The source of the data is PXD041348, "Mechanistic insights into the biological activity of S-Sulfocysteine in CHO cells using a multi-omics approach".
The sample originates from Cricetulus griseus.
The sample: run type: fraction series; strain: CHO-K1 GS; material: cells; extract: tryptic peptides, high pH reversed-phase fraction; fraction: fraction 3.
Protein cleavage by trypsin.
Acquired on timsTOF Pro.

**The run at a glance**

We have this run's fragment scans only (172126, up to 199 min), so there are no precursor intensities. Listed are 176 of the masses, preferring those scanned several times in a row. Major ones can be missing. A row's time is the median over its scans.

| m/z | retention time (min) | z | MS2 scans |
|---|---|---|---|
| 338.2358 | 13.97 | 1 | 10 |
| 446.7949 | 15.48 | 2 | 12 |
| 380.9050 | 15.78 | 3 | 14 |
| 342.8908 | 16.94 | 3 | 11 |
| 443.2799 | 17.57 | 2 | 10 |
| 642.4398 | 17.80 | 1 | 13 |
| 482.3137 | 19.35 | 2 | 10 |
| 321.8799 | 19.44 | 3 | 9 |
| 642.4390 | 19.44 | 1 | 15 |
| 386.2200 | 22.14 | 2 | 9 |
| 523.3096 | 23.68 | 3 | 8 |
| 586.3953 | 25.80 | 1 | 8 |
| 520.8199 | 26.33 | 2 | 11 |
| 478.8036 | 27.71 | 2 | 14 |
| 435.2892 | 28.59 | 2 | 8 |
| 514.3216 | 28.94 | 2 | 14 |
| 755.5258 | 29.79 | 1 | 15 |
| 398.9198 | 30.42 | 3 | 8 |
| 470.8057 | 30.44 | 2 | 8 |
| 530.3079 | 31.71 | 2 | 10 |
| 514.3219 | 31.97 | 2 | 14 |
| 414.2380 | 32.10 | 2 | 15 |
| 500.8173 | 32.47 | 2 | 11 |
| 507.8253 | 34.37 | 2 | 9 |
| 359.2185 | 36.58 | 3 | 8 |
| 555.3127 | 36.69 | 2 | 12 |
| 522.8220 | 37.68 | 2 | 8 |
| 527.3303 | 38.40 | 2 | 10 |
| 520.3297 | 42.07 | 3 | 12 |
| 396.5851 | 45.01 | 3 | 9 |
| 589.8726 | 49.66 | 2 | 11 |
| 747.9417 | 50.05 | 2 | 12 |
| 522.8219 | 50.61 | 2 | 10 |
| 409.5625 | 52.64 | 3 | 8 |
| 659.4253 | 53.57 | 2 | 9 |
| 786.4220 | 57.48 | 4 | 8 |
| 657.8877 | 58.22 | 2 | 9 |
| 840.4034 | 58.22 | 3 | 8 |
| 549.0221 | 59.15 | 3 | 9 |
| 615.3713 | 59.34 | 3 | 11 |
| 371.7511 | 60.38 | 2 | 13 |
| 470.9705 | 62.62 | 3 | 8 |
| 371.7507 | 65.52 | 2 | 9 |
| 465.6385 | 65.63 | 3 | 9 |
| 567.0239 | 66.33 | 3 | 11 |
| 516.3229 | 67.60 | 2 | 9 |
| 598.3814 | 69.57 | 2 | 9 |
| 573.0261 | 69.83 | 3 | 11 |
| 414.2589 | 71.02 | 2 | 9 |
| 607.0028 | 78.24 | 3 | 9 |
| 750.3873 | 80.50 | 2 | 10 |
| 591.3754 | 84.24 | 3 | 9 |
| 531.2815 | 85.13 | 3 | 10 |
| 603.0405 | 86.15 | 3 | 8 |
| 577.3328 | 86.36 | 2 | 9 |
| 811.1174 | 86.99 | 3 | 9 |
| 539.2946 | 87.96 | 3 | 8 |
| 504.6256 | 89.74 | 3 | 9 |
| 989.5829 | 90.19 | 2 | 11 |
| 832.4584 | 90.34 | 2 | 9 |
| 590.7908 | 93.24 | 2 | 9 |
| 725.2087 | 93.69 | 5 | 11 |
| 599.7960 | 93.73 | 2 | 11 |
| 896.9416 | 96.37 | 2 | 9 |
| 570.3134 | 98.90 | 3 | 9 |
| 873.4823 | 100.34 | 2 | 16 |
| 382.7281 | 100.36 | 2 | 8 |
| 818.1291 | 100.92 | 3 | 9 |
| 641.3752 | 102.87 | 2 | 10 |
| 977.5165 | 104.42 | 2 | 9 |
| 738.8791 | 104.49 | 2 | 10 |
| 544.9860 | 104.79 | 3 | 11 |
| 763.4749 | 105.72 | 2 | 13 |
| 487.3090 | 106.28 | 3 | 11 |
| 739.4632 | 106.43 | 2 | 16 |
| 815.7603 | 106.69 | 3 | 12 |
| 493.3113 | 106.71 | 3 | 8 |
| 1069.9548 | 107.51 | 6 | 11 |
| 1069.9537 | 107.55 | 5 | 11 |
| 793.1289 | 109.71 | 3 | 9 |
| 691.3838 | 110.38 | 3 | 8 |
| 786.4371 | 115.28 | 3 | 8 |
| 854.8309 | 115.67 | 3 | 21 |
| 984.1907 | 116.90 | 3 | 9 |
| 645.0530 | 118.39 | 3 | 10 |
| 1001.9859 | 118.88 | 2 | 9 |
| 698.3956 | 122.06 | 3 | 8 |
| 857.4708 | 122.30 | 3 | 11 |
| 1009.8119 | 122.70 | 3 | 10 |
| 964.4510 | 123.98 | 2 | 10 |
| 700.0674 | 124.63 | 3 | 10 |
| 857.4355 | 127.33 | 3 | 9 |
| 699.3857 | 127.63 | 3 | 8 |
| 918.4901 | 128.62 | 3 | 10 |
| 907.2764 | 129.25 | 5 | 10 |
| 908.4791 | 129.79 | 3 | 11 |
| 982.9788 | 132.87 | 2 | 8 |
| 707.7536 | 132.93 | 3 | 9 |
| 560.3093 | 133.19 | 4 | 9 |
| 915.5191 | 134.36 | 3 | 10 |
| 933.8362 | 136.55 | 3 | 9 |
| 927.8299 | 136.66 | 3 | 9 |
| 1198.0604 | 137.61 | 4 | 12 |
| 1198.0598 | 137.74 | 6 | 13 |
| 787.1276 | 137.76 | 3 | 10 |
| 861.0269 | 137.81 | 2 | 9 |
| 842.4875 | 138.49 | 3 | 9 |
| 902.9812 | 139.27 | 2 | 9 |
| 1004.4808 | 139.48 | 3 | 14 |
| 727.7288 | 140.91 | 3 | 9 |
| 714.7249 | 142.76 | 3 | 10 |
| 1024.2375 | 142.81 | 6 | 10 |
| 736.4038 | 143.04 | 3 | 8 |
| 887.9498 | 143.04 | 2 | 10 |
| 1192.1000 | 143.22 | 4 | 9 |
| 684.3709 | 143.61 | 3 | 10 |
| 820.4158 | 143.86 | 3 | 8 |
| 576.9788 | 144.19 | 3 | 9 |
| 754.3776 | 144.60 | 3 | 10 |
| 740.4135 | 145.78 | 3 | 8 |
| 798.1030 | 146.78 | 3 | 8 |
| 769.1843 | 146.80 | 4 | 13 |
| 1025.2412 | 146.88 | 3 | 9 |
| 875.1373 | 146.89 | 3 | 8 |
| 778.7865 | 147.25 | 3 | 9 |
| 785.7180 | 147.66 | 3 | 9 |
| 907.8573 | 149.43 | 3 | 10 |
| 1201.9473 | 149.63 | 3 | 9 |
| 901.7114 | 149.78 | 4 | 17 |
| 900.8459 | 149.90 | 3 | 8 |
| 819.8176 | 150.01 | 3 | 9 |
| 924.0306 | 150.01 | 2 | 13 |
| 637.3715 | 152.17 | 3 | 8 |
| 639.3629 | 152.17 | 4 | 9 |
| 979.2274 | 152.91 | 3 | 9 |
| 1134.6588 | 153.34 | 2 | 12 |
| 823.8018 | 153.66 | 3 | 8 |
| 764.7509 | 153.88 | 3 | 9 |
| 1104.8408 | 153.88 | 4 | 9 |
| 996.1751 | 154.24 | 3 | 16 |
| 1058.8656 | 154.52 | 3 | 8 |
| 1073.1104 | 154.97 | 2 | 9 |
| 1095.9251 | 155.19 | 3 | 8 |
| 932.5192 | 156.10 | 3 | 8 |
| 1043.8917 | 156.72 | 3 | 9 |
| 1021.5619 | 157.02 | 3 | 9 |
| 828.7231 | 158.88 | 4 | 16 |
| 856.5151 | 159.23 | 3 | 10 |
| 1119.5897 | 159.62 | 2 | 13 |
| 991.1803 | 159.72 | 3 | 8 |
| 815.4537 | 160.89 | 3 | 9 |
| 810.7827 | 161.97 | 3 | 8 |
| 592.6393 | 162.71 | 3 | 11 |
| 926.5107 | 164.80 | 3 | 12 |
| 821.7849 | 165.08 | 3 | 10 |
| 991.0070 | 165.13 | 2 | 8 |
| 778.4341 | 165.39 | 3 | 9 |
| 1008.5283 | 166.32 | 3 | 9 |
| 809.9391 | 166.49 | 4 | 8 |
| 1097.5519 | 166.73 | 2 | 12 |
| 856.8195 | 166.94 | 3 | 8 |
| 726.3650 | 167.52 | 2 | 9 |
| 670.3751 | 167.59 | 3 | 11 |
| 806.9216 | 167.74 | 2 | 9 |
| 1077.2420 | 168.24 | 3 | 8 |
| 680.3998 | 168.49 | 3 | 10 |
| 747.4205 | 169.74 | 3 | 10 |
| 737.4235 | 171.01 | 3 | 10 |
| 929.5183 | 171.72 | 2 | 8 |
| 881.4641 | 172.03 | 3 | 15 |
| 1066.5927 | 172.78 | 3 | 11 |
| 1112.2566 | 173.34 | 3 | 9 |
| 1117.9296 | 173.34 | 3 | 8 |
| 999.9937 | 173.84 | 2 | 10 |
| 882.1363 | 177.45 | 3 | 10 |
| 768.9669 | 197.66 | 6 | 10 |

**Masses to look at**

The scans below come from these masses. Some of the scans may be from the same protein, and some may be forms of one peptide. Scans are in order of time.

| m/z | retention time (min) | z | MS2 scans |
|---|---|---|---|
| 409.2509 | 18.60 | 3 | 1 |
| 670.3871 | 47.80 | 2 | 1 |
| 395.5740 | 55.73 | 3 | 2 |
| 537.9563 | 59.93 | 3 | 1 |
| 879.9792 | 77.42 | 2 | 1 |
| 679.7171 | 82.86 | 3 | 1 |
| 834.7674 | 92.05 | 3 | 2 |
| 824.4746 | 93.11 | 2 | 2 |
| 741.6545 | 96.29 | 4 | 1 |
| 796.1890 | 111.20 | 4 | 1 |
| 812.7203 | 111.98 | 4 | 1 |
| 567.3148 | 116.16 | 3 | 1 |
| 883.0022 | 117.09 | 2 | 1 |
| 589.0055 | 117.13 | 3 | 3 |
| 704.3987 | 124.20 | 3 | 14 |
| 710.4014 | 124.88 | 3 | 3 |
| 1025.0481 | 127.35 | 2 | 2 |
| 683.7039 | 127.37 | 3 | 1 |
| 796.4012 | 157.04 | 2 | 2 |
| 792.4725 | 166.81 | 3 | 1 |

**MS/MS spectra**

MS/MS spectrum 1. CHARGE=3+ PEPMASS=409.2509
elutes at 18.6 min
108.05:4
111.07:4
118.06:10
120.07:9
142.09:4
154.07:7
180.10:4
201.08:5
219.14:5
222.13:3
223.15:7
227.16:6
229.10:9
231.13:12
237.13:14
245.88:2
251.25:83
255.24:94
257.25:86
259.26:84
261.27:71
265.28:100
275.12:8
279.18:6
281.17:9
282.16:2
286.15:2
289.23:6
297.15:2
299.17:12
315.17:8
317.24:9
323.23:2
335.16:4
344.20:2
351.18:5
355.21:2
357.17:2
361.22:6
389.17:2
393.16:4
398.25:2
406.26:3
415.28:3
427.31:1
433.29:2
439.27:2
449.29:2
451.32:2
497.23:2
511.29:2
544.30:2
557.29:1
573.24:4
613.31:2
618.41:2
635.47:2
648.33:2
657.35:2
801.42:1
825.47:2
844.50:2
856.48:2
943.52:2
Peptide candidates: none found

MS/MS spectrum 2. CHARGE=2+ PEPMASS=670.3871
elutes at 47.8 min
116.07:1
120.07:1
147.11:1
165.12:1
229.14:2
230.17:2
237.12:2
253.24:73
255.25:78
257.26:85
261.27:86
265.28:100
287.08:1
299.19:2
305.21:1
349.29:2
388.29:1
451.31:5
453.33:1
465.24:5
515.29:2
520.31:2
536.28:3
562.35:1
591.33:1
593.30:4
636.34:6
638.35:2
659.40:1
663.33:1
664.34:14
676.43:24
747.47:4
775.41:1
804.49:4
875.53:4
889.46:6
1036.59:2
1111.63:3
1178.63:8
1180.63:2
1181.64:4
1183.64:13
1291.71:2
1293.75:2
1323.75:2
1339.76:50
Peptide candidates:
1. [TMTpro]-C[Carbamidomethyl]AGAPQK[TMTpro] (fairly high)
Source protein: Sulfide:quinone oxidoreductase, mitochondrial (Sqor, A0A8C2MSC4)
Fragment annotation:
451.31  y1
676.43  y3
747.47  y4
804.49  y5
875.53  y6
465.24  b1
536.28  b2
593.30  b3
664.34  b4
889.46  b6
562.35  y2-NH3
659.40  y3-NH3
636.34  a4
1339.76  parent
305.21  intact tag

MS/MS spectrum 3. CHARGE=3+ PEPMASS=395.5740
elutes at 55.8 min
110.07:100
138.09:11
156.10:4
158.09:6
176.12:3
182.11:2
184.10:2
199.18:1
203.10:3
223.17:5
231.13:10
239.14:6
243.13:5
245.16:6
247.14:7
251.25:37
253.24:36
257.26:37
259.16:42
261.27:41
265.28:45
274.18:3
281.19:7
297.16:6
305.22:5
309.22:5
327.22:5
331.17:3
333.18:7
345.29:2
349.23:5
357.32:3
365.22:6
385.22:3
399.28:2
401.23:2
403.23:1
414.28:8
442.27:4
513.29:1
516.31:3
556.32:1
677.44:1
Peptide candidates:
1. [TMTpro]-HNLIEVR (high)
Source protein: Sulfide:quinone oxidoreductase, mitochondrial (Sqor, A0A8C2MSC4)
Fragment annotation:
274.18  y2
403.23  y3
516.31  y4
442.27  b1
556.32  b2
158.09  y1-NH3
385.22  y3-H2O
414.28  a1
110.07  immonium H
305.22  intact tag

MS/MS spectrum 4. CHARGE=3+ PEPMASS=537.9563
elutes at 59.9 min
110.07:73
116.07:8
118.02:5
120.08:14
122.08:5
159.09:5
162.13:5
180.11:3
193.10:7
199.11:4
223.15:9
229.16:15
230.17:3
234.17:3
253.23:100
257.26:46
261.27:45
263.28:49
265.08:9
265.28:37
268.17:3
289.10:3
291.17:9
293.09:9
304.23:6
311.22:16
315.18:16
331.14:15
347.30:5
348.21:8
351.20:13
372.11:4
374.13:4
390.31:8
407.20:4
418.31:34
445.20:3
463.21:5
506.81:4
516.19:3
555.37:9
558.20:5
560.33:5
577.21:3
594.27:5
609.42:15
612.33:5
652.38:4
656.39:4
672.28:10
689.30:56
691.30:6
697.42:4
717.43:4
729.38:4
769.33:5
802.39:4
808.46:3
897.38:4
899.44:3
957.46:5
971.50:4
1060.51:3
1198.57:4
Peptide candidates:
1. [TMTpro]-LHTGPLPEQC[Carbamidomethyl]R (fairly high)
Source protein: Mediator of RNA polymerase II transcription subunit 19 (Med19, G3HRH5)
Fragment annotation:
463.21  y3
689.30  y5
802.39  y6
899.44  y7
418.31  b1
656.39  b3
445.20  y3-H2O
672.28  y5-NH3
348.21  b4-H2O^2
390.31  a1
110.07  immonium H

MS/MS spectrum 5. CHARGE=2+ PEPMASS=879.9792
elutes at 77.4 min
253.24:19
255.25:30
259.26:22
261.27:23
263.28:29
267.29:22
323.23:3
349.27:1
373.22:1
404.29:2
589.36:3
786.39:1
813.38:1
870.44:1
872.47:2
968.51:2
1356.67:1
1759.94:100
Peptide candidates:
1. [TMTpro]-VGQAMASTEEK[TMTpro] (fairly high)
Source protein: Dolichyl-diphosphooligosaccharide--protein glycosyltransferase subunit STT3A (Stt3a, A0A9J7JKB1)
Fragment annotation:
968.51  y6
404.29  b1
589.36  b3

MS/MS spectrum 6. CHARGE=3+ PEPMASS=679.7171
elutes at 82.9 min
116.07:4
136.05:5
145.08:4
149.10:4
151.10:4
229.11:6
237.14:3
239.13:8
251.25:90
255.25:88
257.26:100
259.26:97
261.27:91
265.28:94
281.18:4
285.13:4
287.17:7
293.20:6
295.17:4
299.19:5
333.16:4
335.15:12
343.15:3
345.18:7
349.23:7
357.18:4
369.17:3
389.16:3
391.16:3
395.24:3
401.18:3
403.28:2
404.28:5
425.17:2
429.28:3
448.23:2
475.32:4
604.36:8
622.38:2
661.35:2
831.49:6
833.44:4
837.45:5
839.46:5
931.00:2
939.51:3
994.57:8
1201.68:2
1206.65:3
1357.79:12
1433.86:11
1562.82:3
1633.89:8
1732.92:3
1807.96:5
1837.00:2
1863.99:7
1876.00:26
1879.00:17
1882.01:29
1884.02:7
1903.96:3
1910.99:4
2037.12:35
Peptide candidates:
1. [TMTpro]-VAELNPDK[TMTpro]NC[Carbamidomethyl]IR (fairly high)
Source protein: Sulfide:quinone oxidoreductase, mitochondrial (Sqor, A0A8C2MSC4)
Fragment annotation:
448.23  y3
994.57  y5
1206.65  y7
1562.82  y10
404.28  b1
475.32  b2
604.36  b3
831.49  b5
1732.92  b10-NH3
2037.12  parent

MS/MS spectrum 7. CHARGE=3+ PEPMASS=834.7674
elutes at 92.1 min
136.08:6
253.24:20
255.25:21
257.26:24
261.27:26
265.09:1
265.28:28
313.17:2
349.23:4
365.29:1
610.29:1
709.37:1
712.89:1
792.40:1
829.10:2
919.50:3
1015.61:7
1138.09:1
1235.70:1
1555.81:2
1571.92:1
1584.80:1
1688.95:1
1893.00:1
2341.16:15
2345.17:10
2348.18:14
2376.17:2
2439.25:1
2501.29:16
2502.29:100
Peptide candidates:
1. [TMTpro]-K[TMTpro]YDGYTSC[Carbamidomethyl]PLVTGYNR (fairly high)
Source protein: Sulfide:quinone oxidoreductase, mitochondrial (Sqor, A0A8C2MSC4)
Fragment annotation:
610.29  y5
709.37  y6
919.50  y8
1015.61  b3
1235.70  b5
792.40  b8^2
1893.00  b11
829.10  parent-NH3^3
2502.29  parent
136.08  immonium Y

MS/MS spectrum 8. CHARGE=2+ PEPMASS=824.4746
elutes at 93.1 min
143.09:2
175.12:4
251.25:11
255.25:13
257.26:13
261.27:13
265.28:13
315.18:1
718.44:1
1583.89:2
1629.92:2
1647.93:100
Peptide candidates:
1. [TMTpro]-TAAAVAAQSGILDR (low)
Source protein: Sulfide:quinone oxidoreductase, mitochondrial (Sqor, A0A8C2MSC4), if the peptide is right
Fragment annotation:
175.12  y1
718.44  b5
1647.93  parent

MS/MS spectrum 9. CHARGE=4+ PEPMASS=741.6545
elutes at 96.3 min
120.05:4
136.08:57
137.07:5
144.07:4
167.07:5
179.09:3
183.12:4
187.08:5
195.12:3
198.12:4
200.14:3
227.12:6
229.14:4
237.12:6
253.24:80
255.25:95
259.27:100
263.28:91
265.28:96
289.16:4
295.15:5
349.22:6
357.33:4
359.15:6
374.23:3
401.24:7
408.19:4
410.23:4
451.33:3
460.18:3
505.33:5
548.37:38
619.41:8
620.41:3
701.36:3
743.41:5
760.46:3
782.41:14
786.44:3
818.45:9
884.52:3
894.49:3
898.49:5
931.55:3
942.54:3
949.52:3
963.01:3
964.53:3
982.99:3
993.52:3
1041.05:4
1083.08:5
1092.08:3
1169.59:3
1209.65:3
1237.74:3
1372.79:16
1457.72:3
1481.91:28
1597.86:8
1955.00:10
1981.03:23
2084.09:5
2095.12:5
Peptide candidates:
1. [TMTpro]-SLPESLNNGRPQPTEGVTYAPK[TMTpro] (fairly high)
Source protein: Methionyl-tRNA formyltransferase, mitochondrial (I79_014765, G3HUZ2)
Fragment annotation:
548.37  y2
619.41  y3
505.33  b2
818.45  b5
931.55  b6
1597.86  b12
898.49  b14^2
963.01  b15^2
1041.05  b17^2
894.49  y14-NH3^2
982.99  b16-NH3^2
1083.08  b18-NH3^2
136.08  immonium Y

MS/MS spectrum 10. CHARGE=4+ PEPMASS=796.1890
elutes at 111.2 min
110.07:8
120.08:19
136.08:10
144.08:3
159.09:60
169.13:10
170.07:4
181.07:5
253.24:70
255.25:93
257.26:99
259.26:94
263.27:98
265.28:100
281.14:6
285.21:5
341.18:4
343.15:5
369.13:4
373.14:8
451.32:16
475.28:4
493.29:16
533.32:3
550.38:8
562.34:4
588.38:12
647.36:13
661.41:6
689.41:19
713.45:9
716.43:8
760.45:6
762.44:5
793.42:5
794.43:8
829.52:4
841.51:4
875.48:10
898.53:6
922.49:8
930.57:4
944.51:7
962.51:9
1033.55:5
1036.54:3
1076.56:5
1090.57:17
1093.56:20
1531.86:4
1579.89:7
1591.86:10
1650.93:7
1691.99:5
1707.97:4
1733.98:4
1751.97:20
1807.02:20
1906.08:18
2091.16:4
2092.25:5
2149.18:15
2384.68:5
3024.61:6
Peptide candidates:
1. [TMTpro]-TSPVADSAGWVDVDK[TMTpro]DTLQHK[TMTpro] (high)
Source protein: Sulfide:quinone oxidoreductase, mitochondrial (Sqor, A0A8C2MSC4)
Fragment annotation:
451.32  y1
588.38  y2
716.43  y3
829.52  y4
930.57  y5
1691.99  y9
1807.02  y10
1906.08  y11
2149.18  y13
493.29  b2
689.41  b4
760.45  b5
875.48  b6
962.51  b7
1033.55  b8
1090.57  b9
475.28  b2-H2O
944.51  b7-H2O
562.34  a3
661.41  a4
110.07  immonium H
159.09  immonium W

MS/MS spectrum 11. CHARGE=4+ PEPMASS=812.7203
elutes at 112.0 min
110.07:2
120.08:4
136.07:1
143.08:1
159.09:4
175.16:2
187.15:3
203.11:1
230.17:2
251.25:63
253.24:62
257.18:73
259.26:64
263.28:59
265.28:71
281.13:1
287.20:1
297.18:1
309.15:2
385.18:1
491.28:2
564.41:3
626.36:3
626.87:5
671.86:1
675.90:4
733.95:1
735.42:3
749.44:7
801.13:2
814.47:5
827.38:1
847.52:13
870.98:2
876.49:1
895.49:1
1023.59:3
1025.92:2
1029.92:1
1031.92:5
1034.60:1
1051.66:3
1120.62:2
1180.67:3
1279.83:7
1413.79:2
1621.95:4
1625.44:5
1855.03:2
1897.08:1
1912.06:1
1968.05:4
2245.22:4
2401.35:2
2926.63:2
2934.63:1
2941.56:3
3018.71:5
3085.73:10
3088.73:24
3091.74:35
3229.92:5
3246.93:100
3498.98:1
Peptide candidates:
1. [TMTpro]-ADK[TMTpro]QEAVFENLDK[TMTpro]PGEIK[TMTpro] (fairly high)
Source protein: Sulfide:quinone oxidoreductase, mitochondrial (Sqor, A0A8C2MSC4)
Fragment annotation:
564.41  y2
847.52  y5
1279.83  y6
1621.95  y9
1034.60  y13^2
491.28  b2
1051.66  b4
1180.67  b5
626.36  b6^2
675.90  b7^2
749.44  b8^2
870.98  b10^2
2401.35  b13
801.13  b13^3
895.49  b16^3
120.08  immonium F

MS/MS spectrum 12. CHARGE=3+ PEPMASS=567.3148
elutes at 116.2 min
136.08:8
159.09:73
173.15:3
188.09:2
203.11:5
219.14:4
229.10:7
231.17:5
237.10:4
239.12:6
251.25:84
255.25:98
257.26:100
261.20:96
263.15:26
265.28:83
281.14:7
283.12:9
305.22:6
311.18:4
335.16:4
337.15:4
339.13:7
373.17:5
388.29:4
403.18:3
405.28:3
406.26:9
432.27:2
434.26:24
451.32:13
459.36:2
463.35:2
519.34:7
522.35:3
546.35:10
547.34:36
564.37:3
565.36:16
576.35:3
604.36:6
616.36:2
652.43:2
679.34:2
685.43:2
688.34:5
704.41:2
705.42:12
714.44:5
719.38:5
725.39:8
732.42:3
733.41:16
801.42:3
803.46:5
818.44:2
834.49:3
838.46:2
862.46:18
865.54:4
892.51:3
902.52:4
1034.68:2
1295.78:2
Peptide candidates:
1. [TMTpro]-ELWELC[Carbamidomethyl]NK[TMTpro] (high)
Source protein: Palmitoyltransferase (Zdhhc21, A0A9J7K4V8)
Fragment annotation:
451.32  y1
565.36  y2
725.39  y3
838.46  y4
434.26  b1
547.34  b2
733.41  b3
862.46  b4
406.26  a1
519.34  a2
705.42  a3
159.09  immonium W

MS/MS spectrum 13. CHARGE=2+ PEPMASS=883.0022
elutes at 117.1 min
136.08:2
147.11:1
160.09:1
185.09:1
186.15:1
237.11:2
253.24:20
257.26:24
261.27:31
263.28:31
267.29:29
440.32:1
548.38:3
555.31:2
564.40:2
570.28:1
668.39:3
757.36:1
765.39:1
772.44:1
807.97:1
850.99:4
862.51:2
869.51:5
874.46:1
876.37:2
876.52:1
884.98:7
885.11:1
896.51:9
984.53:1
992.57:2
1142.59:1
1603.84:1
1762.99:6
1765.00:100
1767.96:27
Peptide candidates:
1. [TMTpro]-YSLLDPSYAK[TMTpro] (medium)
Source protein: Dolichyl-diphosphooligosaccharide--protein glycosyltransferase subunit STT3A (Stt3a, A0A9J7JKB1), if the peptide is right
Fragment annotation:
869.51  y5
984.53  y6
555.31  b2
668.39  b3
896.51  b5
1765.00  parent
136.08  immonium Y

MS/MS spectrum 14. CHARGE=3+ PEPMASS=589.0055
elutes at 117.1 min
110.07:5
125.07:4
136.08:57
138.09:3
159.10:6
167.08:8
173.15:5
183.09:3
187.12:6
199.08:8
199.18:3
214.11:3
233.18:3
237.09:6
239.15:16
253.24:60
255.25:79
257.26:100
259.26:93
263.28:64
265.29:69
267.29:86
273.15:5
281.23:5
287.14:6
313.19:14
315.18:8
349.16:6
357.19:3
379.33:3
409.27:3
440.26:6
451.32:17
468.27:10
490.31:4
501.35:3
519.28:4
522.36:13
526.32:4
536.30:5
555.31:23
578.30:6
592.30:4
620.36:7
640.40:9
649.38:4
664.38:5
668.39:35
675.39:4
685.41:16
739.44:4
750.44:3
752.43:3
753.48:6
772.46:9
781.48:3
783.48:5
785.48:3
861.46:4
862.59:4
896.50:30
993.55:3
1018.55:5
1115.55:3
Peptide candidates:
1. [TMTpro]-YSLLDPSYAK[TMTpro] (high)
Source protein: Dolichyl-diphosphooligosaccharide--protein glycosyltransferase subunit STT3A (Stt3a, A0A9J7JKB1)
Fragment annotation:
451.32  y1
522.36  y2
685.41  y3
772.46  y4
649.38  y9^2
468.27  b1
555.31  b2
668.39  b3
781.48  b4
896.50  b5
993.55  b6
640.40  a3
753.48  a4
136.08  immonium Y

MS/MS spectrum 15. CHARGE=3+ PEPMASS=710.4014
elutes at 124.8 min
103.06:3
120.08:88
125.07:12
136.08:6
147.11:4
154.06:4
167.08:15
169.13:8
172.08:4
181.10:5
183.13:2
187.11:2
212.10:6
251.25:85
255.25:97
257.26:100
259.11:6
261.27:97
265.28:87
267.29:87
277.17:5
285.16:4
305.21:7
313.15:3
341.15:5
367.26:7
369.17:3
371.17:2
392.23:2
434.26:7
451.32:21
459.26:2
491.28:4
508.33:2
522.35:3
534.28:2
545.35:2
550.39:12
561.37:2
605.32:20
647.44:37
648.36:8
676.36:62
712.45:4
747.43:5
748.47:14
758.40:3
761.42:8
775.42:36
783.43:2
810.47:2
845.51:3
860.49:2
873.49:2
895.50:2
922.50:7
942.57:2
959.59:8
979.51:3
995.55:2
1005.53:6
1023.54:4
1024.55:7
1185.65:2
Peptide candidates:
1. [TMTpro]-EGNAVFTFPNTPVK[TMTpro] (high)
Source protein: Sulfide:quinone oxidoreductase, mitochondrial (Sqor, A0A8C2MSC4)
Fragment annotation:
451.32  y1
550.39  y2
647.44  y3
959.59  y6
434.26  b1
491.28  b2
605.32  b3
676.36  b4
775.42  b5
922.50  b6
1023.54  b7
845.51  y5-NH3
942.57  y6-NH3
758.40  b5-NH3
1005.53  b7-H2O
648.36  a4
747.43  a5
995.55  a7
285.16  int NAV
120.08  immonium F
305.21  intact tag

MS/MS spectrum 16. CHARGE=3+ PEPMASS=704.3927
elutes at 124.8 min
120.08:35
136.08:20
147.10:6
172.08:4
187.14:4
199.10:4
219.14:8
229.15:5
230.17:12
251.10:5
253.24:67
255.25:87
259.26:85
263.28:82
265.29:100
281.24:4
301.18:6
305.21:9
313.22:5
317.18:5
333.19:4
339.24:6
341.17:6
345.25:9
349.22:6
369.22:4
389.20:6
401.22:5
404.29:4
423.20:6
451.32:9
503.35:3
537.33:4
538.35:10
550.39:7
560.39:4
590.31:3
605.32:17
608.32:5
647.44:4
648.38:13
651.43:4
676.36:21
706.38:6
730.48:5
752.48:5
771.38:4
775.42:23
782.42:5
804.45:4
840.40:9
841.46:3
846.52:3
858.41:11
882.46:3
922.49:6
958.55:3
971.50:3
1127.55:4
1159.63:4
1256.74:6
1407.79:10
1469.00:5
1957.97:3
Against scan 15, the neutral mass is about 18.03 Da lighter. Recurring here: that scan's b3, b4, b5, b6, y1 and y3.
Peptide candidates:
1. [TMTpro]-EGNAVFTFPNT[Dehydrated]PVK[TMTpro] (medium)
2. [TMTpro]-EGNAVFT[Dehydrated]FPNTPVK[TMTpro] (very low)
Source protein: Sulfide:quinone oxidoreductase, mitochondrial (Sqor, A0A8C2MSC4), if the peptide is right
Fragment annotation (best match):
451.32  y1
647.44  y3
730.48  y4
605.32  b3
676.36  b4
775.42  b5
922.49  b6
120.08  immonium F

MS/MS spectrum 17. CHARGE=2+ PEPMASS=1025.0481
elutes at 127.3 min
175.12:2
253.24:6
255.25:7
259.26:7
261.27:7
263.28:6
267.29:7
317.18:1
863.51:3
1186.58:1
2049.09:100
Peptide candidates:
1. [TMTpro]-STASVIPSGVEWIQDR (low)
Source protein: Sulfide:quinone oxidoreductase, mitochondrial (Sqor, A0A8C2MSC4), if the peptide is right
Fragment annotation:
175.12  y1
1186.58  y10
863.51  b6
2049.09  parent

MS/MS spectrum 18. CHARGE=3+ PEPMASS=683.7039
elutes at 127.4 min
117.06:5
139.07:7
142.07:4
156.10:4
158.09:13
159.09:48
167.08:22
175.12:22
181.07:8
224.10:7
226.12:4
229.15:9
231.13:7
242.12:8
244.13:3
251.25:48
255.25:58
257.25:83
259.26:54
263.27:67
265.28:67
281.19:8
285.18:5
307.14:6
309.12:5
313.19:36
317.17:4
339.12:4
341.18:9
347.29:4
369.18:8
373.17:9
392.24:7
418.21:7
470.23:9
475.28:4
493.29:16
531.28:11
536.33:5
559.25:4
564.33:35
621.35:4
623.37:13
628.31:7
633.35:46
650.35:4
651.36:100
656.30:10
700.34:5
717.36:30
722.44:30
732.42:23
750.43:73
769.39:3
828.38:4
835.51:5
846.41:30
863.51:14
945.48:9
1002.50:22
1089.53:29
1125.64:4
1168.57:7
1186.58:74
Peptide candidates:
1. [TMTpro]-STASVIPSGVEWIQDR (high)
Source protein: Sulfide:quinone oxidoreductase, mitochondrial (Sqor, A0A8C2MSC4)
Fragment annotation:
175.12  y1
418.21  y3
531.28  y4
717.36  y5
846.41  y6
945.48  y7
1002.50  y8
1089.53  y9
1186.58  y10
392.24  b1
493.29  b2
564.33  b3
651.36  b4
750.43  b5
863.51  b6
158.09  y1-NH3
700.34  y5-NH3
1168.57  y10-H2O
475.28  b2-H2O
633.35  b4-H2O
732.42  b5-H2O
536.33  a3
623.37  a4
722.44  a5
835.51  a6
244.13  int SGV
341.18  int PSGV
373.17  int SGVE
470.23  int PSGVE
656.30  int PSGVEW
159.09  immonium W

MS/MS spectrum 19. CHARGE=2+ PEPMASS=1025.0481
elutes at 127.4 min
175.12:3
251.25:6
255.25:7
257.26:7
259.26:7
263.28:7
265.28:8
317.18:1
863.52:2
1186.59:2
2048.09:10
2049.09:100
Same neutral mass as scan 18, in a different charge state and at about the same time. Recurring here: that scan's b6, y1 and y10.
Peptide candidates:
1. [TMTpro]-STASVIPSGVEWIQDR (low)
Source protein: Sulfide:quinone oxidoreductase, mitochondrial (Sqor, A0A8C2MSC4), if the peptide is right
Fragment annotation:
175.12  y1
1186.59  y10
863.52  b6
2049.09  parent

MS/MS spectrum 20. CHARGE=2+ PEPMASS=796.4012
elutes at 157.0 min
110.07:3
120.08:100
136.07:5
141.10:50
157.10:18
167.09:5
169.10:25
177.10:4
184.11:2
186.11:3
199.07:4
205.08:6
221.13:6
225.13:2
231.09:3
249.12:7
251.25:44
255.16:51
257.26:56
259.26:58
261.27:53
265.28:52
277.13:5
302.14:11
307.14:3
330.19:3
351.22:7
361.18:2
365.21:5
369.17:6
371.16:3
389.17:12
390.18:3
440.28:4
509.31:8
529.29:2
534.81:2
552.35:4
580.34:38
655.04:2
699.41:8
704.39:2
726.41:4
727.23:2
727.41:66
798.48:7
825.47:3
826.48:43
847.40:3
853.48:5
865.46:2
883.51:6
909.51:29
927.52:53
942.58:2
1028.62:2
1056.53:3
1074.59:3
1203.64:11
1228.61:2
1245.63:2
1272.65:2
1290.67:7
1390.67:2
Peptide candidates:
1. [TMTpro]-GFAFVTFESPAD (high)
Source protein: Heterogeneous nuclear ribonucleoprotein G-like 1-like protein (Rbmx, A0A061I1F0)
Fragment annotation:
205.08  y2
302.14  y3
389.17  y4
509.31  b2
580.34  b3
727.41  b4
826.48  b5
927.52  b6
1074.59  b7
1203.64  b8
1290.67  b9
371.16  y4-H2O
909.51  b6-H2O
1272.65  b9-H2O
552.35  a3
699.41  a4
798.48  a5
141.10  int PA-CO
169.10  int PA
249.12  int TF
120.08  immonium F

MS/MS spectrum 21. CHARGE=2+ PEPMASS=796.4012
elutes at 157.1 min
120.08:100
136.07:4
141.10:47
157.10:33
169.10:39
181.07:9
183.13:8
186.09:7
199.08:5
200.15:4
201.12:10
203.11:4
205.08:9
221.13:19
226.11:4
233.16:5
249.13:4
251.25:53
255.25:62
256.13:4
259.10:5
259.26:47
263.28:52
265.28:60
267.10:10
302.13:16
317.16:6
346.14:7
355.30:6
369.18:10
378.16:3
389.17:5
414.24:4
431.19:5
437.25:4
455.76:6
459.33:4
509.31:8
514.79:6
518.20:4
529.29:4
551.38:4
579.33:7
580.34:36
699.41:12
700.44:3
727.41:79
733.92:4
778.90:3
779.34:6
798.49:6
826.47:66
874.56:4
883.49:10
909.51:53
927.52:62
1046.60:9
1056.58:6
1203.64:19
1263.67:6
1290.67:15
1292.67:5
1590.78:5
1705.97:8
Same precursor as scan 20 and at about the same time. Recurring here: scan 20's b4, b5, b6, b8, b9, y2, y3 and y4.
Peptide candidates:
1. [TMTpro]-GFAFVTFESPAD (high)
Source protein: Heterogeneous nuclear ribonucleoprotein G-like 1-like protein (Rbmx, A0A061I1F0)
Fragment annotation:
205.08  y2
302.13  y3
389.17  y4
518.20  y5
509.31  b2
580.34  b3
727.41  b4
826.47  b5
927.52  b6
1203.64  b8
1290.67  b9
909.51  b6-H2O
1056.58  b7-H2O
699.41  a4
141.10  int PA-CO
169.10  int PA
378.16  int TFE
120.08  immonium F

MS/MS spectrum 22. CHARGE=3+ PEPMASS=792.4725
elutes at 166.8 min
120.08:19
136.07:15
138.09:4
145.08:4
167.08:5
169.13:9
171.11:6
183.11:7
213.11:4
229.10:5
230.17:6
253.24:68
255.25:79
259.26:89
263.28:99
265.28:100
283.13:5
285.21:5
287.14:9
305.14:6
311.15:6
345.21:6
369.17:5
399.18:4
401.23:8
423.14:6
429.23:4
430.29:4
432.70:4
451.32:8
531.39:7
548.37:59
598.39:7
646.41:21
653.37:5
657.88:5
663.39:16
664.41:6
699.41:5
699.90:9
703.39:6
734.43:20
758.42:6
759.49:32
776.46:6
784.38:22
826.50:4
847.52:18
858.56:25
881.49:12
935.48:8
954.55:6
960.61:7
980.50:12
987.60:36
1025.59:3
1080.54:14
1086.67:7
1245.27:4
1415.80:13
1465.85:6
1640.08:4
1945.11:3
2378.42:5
Peptide candidates:
1. [TMTpro]-LLDLVEVNNTIIADPK[TMTpro] (high)
Source protein: Methionyl-tRNA formyltransferase, mitochondrial (I79_014765, G3HUZ2)
Fragment annotation:
451.32  y1
548.37  y2
663.39  y3
734.43  y4
847.52  y5
960.61  y6
653.37  y15^3
531.39  b2
646.41  b3
759.49  b4
858.56  b5
987.60  b6
1086.67  b7
1415.80  b10

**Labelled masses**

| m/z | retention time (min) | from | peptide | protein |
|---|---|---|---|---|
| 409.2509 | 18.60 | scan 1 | not assigned | - |
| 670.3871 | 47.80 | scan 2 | [TMTpro]-C[Carbamidomethyl]AGAPQK[TMTpro] | Sqor |
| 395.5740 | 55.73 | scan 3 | [TMTpro]-HNLIEVR | Sqor |
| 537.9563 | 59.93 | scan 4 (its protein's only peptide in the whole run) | [TMTpro]-LHTGPLPEQC[Carbamidomethyl]R | Med19 (rests on one peptide) |
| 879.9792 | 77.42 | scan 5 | [TMTpro]-VGQAMASTEEK[TMTpro] | Stt3a |
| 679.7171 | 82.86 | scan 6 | [TMTpro]-VAELNPDK[TMTpro]NC[Carbamidomethyl]IR | Sqor |
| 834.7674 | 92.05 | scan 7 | [TMTpro]-K[TMTpro]YDGYTSC[Carbamidomethyl]PLVTGYNR | Sqor |
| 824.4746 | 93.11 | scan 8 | [TMTpro]-TAAAVAAQSGILDR (uncertain) | Sqor, if the peptide is right |
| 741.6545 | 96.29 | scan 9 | [TMTpro]-SLPESLNNGRPQPTEGVTYAPK[TMTpro] | Methionyl-tRNA formyltransferase, mitochondrial (G3HUZ2) |
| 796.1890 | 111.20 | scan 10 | [TMTpro]-TSPVADSAGWVDVDK[TMTpro]DTLQHK[TMTpro] | Sqor |
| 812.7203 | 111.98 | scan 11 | [TMTpro]-ADK[TMTpro]QEAVFENLDK[TMTpro]PGEIK[TMTpro] | Sqor |
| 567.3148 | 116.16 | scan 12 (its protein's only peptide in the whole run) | [TMTpro]-ELWELC[Carbamidomethyl]NK[TMTpro] | Zdhhc21 (rests on one peptide) |
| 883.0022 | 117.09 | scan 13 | [TMTpro]-YSLLDPSYAK[TMTpro] (uncertain) | Stt3a, if the peptide is right |
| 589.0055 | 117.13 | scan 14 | [TMTpro]-YSLLDPSYAK[TMTpro] | Stt3a |
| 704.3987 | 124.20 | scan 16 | [TMTpro]-EGNAVFTFPNT[Dehydrated]PVK[TMTpro] (uncertain) | Sqor, if the peptide is right |
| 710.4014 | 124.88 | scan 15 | [TMTpro]-EGNAVFTFPNTPVK[TMTpro] | Sqor |
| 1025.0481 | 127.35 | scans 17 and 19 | [TMTpro]-STASVIPSGVEWIQDR (uncertain) | Sqor, if the peptide is right |
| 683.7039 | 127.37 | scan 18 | [TMTpro]-STASVIPSGVEWIQDR | Sqor |
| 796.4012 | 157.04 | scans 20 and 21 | [TMTpro]-GFAFVTFESPAD | Rbmx |
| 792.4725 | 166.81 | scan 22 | [TMTpro]-LLDLVEVNNTIIADPK[TMTpro] | Methionyl-tRNA formyltransferase, mitochondrial (G3HUZ2) |

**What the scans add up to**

- Scans 2, 3, 6, 7, 10, 11, 15 and 18: 8 peptides of Sulfide:quinone oxidoreductase, mitochondrial (Sqor, A0A8C2MSC4). These scans cover residues 103-130, 188-208, 262-286, 307-327 and 373-388 of its 451 residues. Scans 8, 16, 17 and 19 may belong here too.
- Scans 5 and 14: 2 peptides of Dolichyl-diphosphooligosaccharide--protein glycosyltransferase subunit STT3A (Stt3a, A0A9J7JKB1). These scans cover residues 379-388 and 603-613 of its 753 residues. Scan 13 may belong here too.
- Scans 9 and 22: 2 peptides of Methionyl-tRNA formyltransferase, mitochondrial (I79_014765, G3HUZ2). These scans cover residues 231-252 and 294-309 of its 400 residues.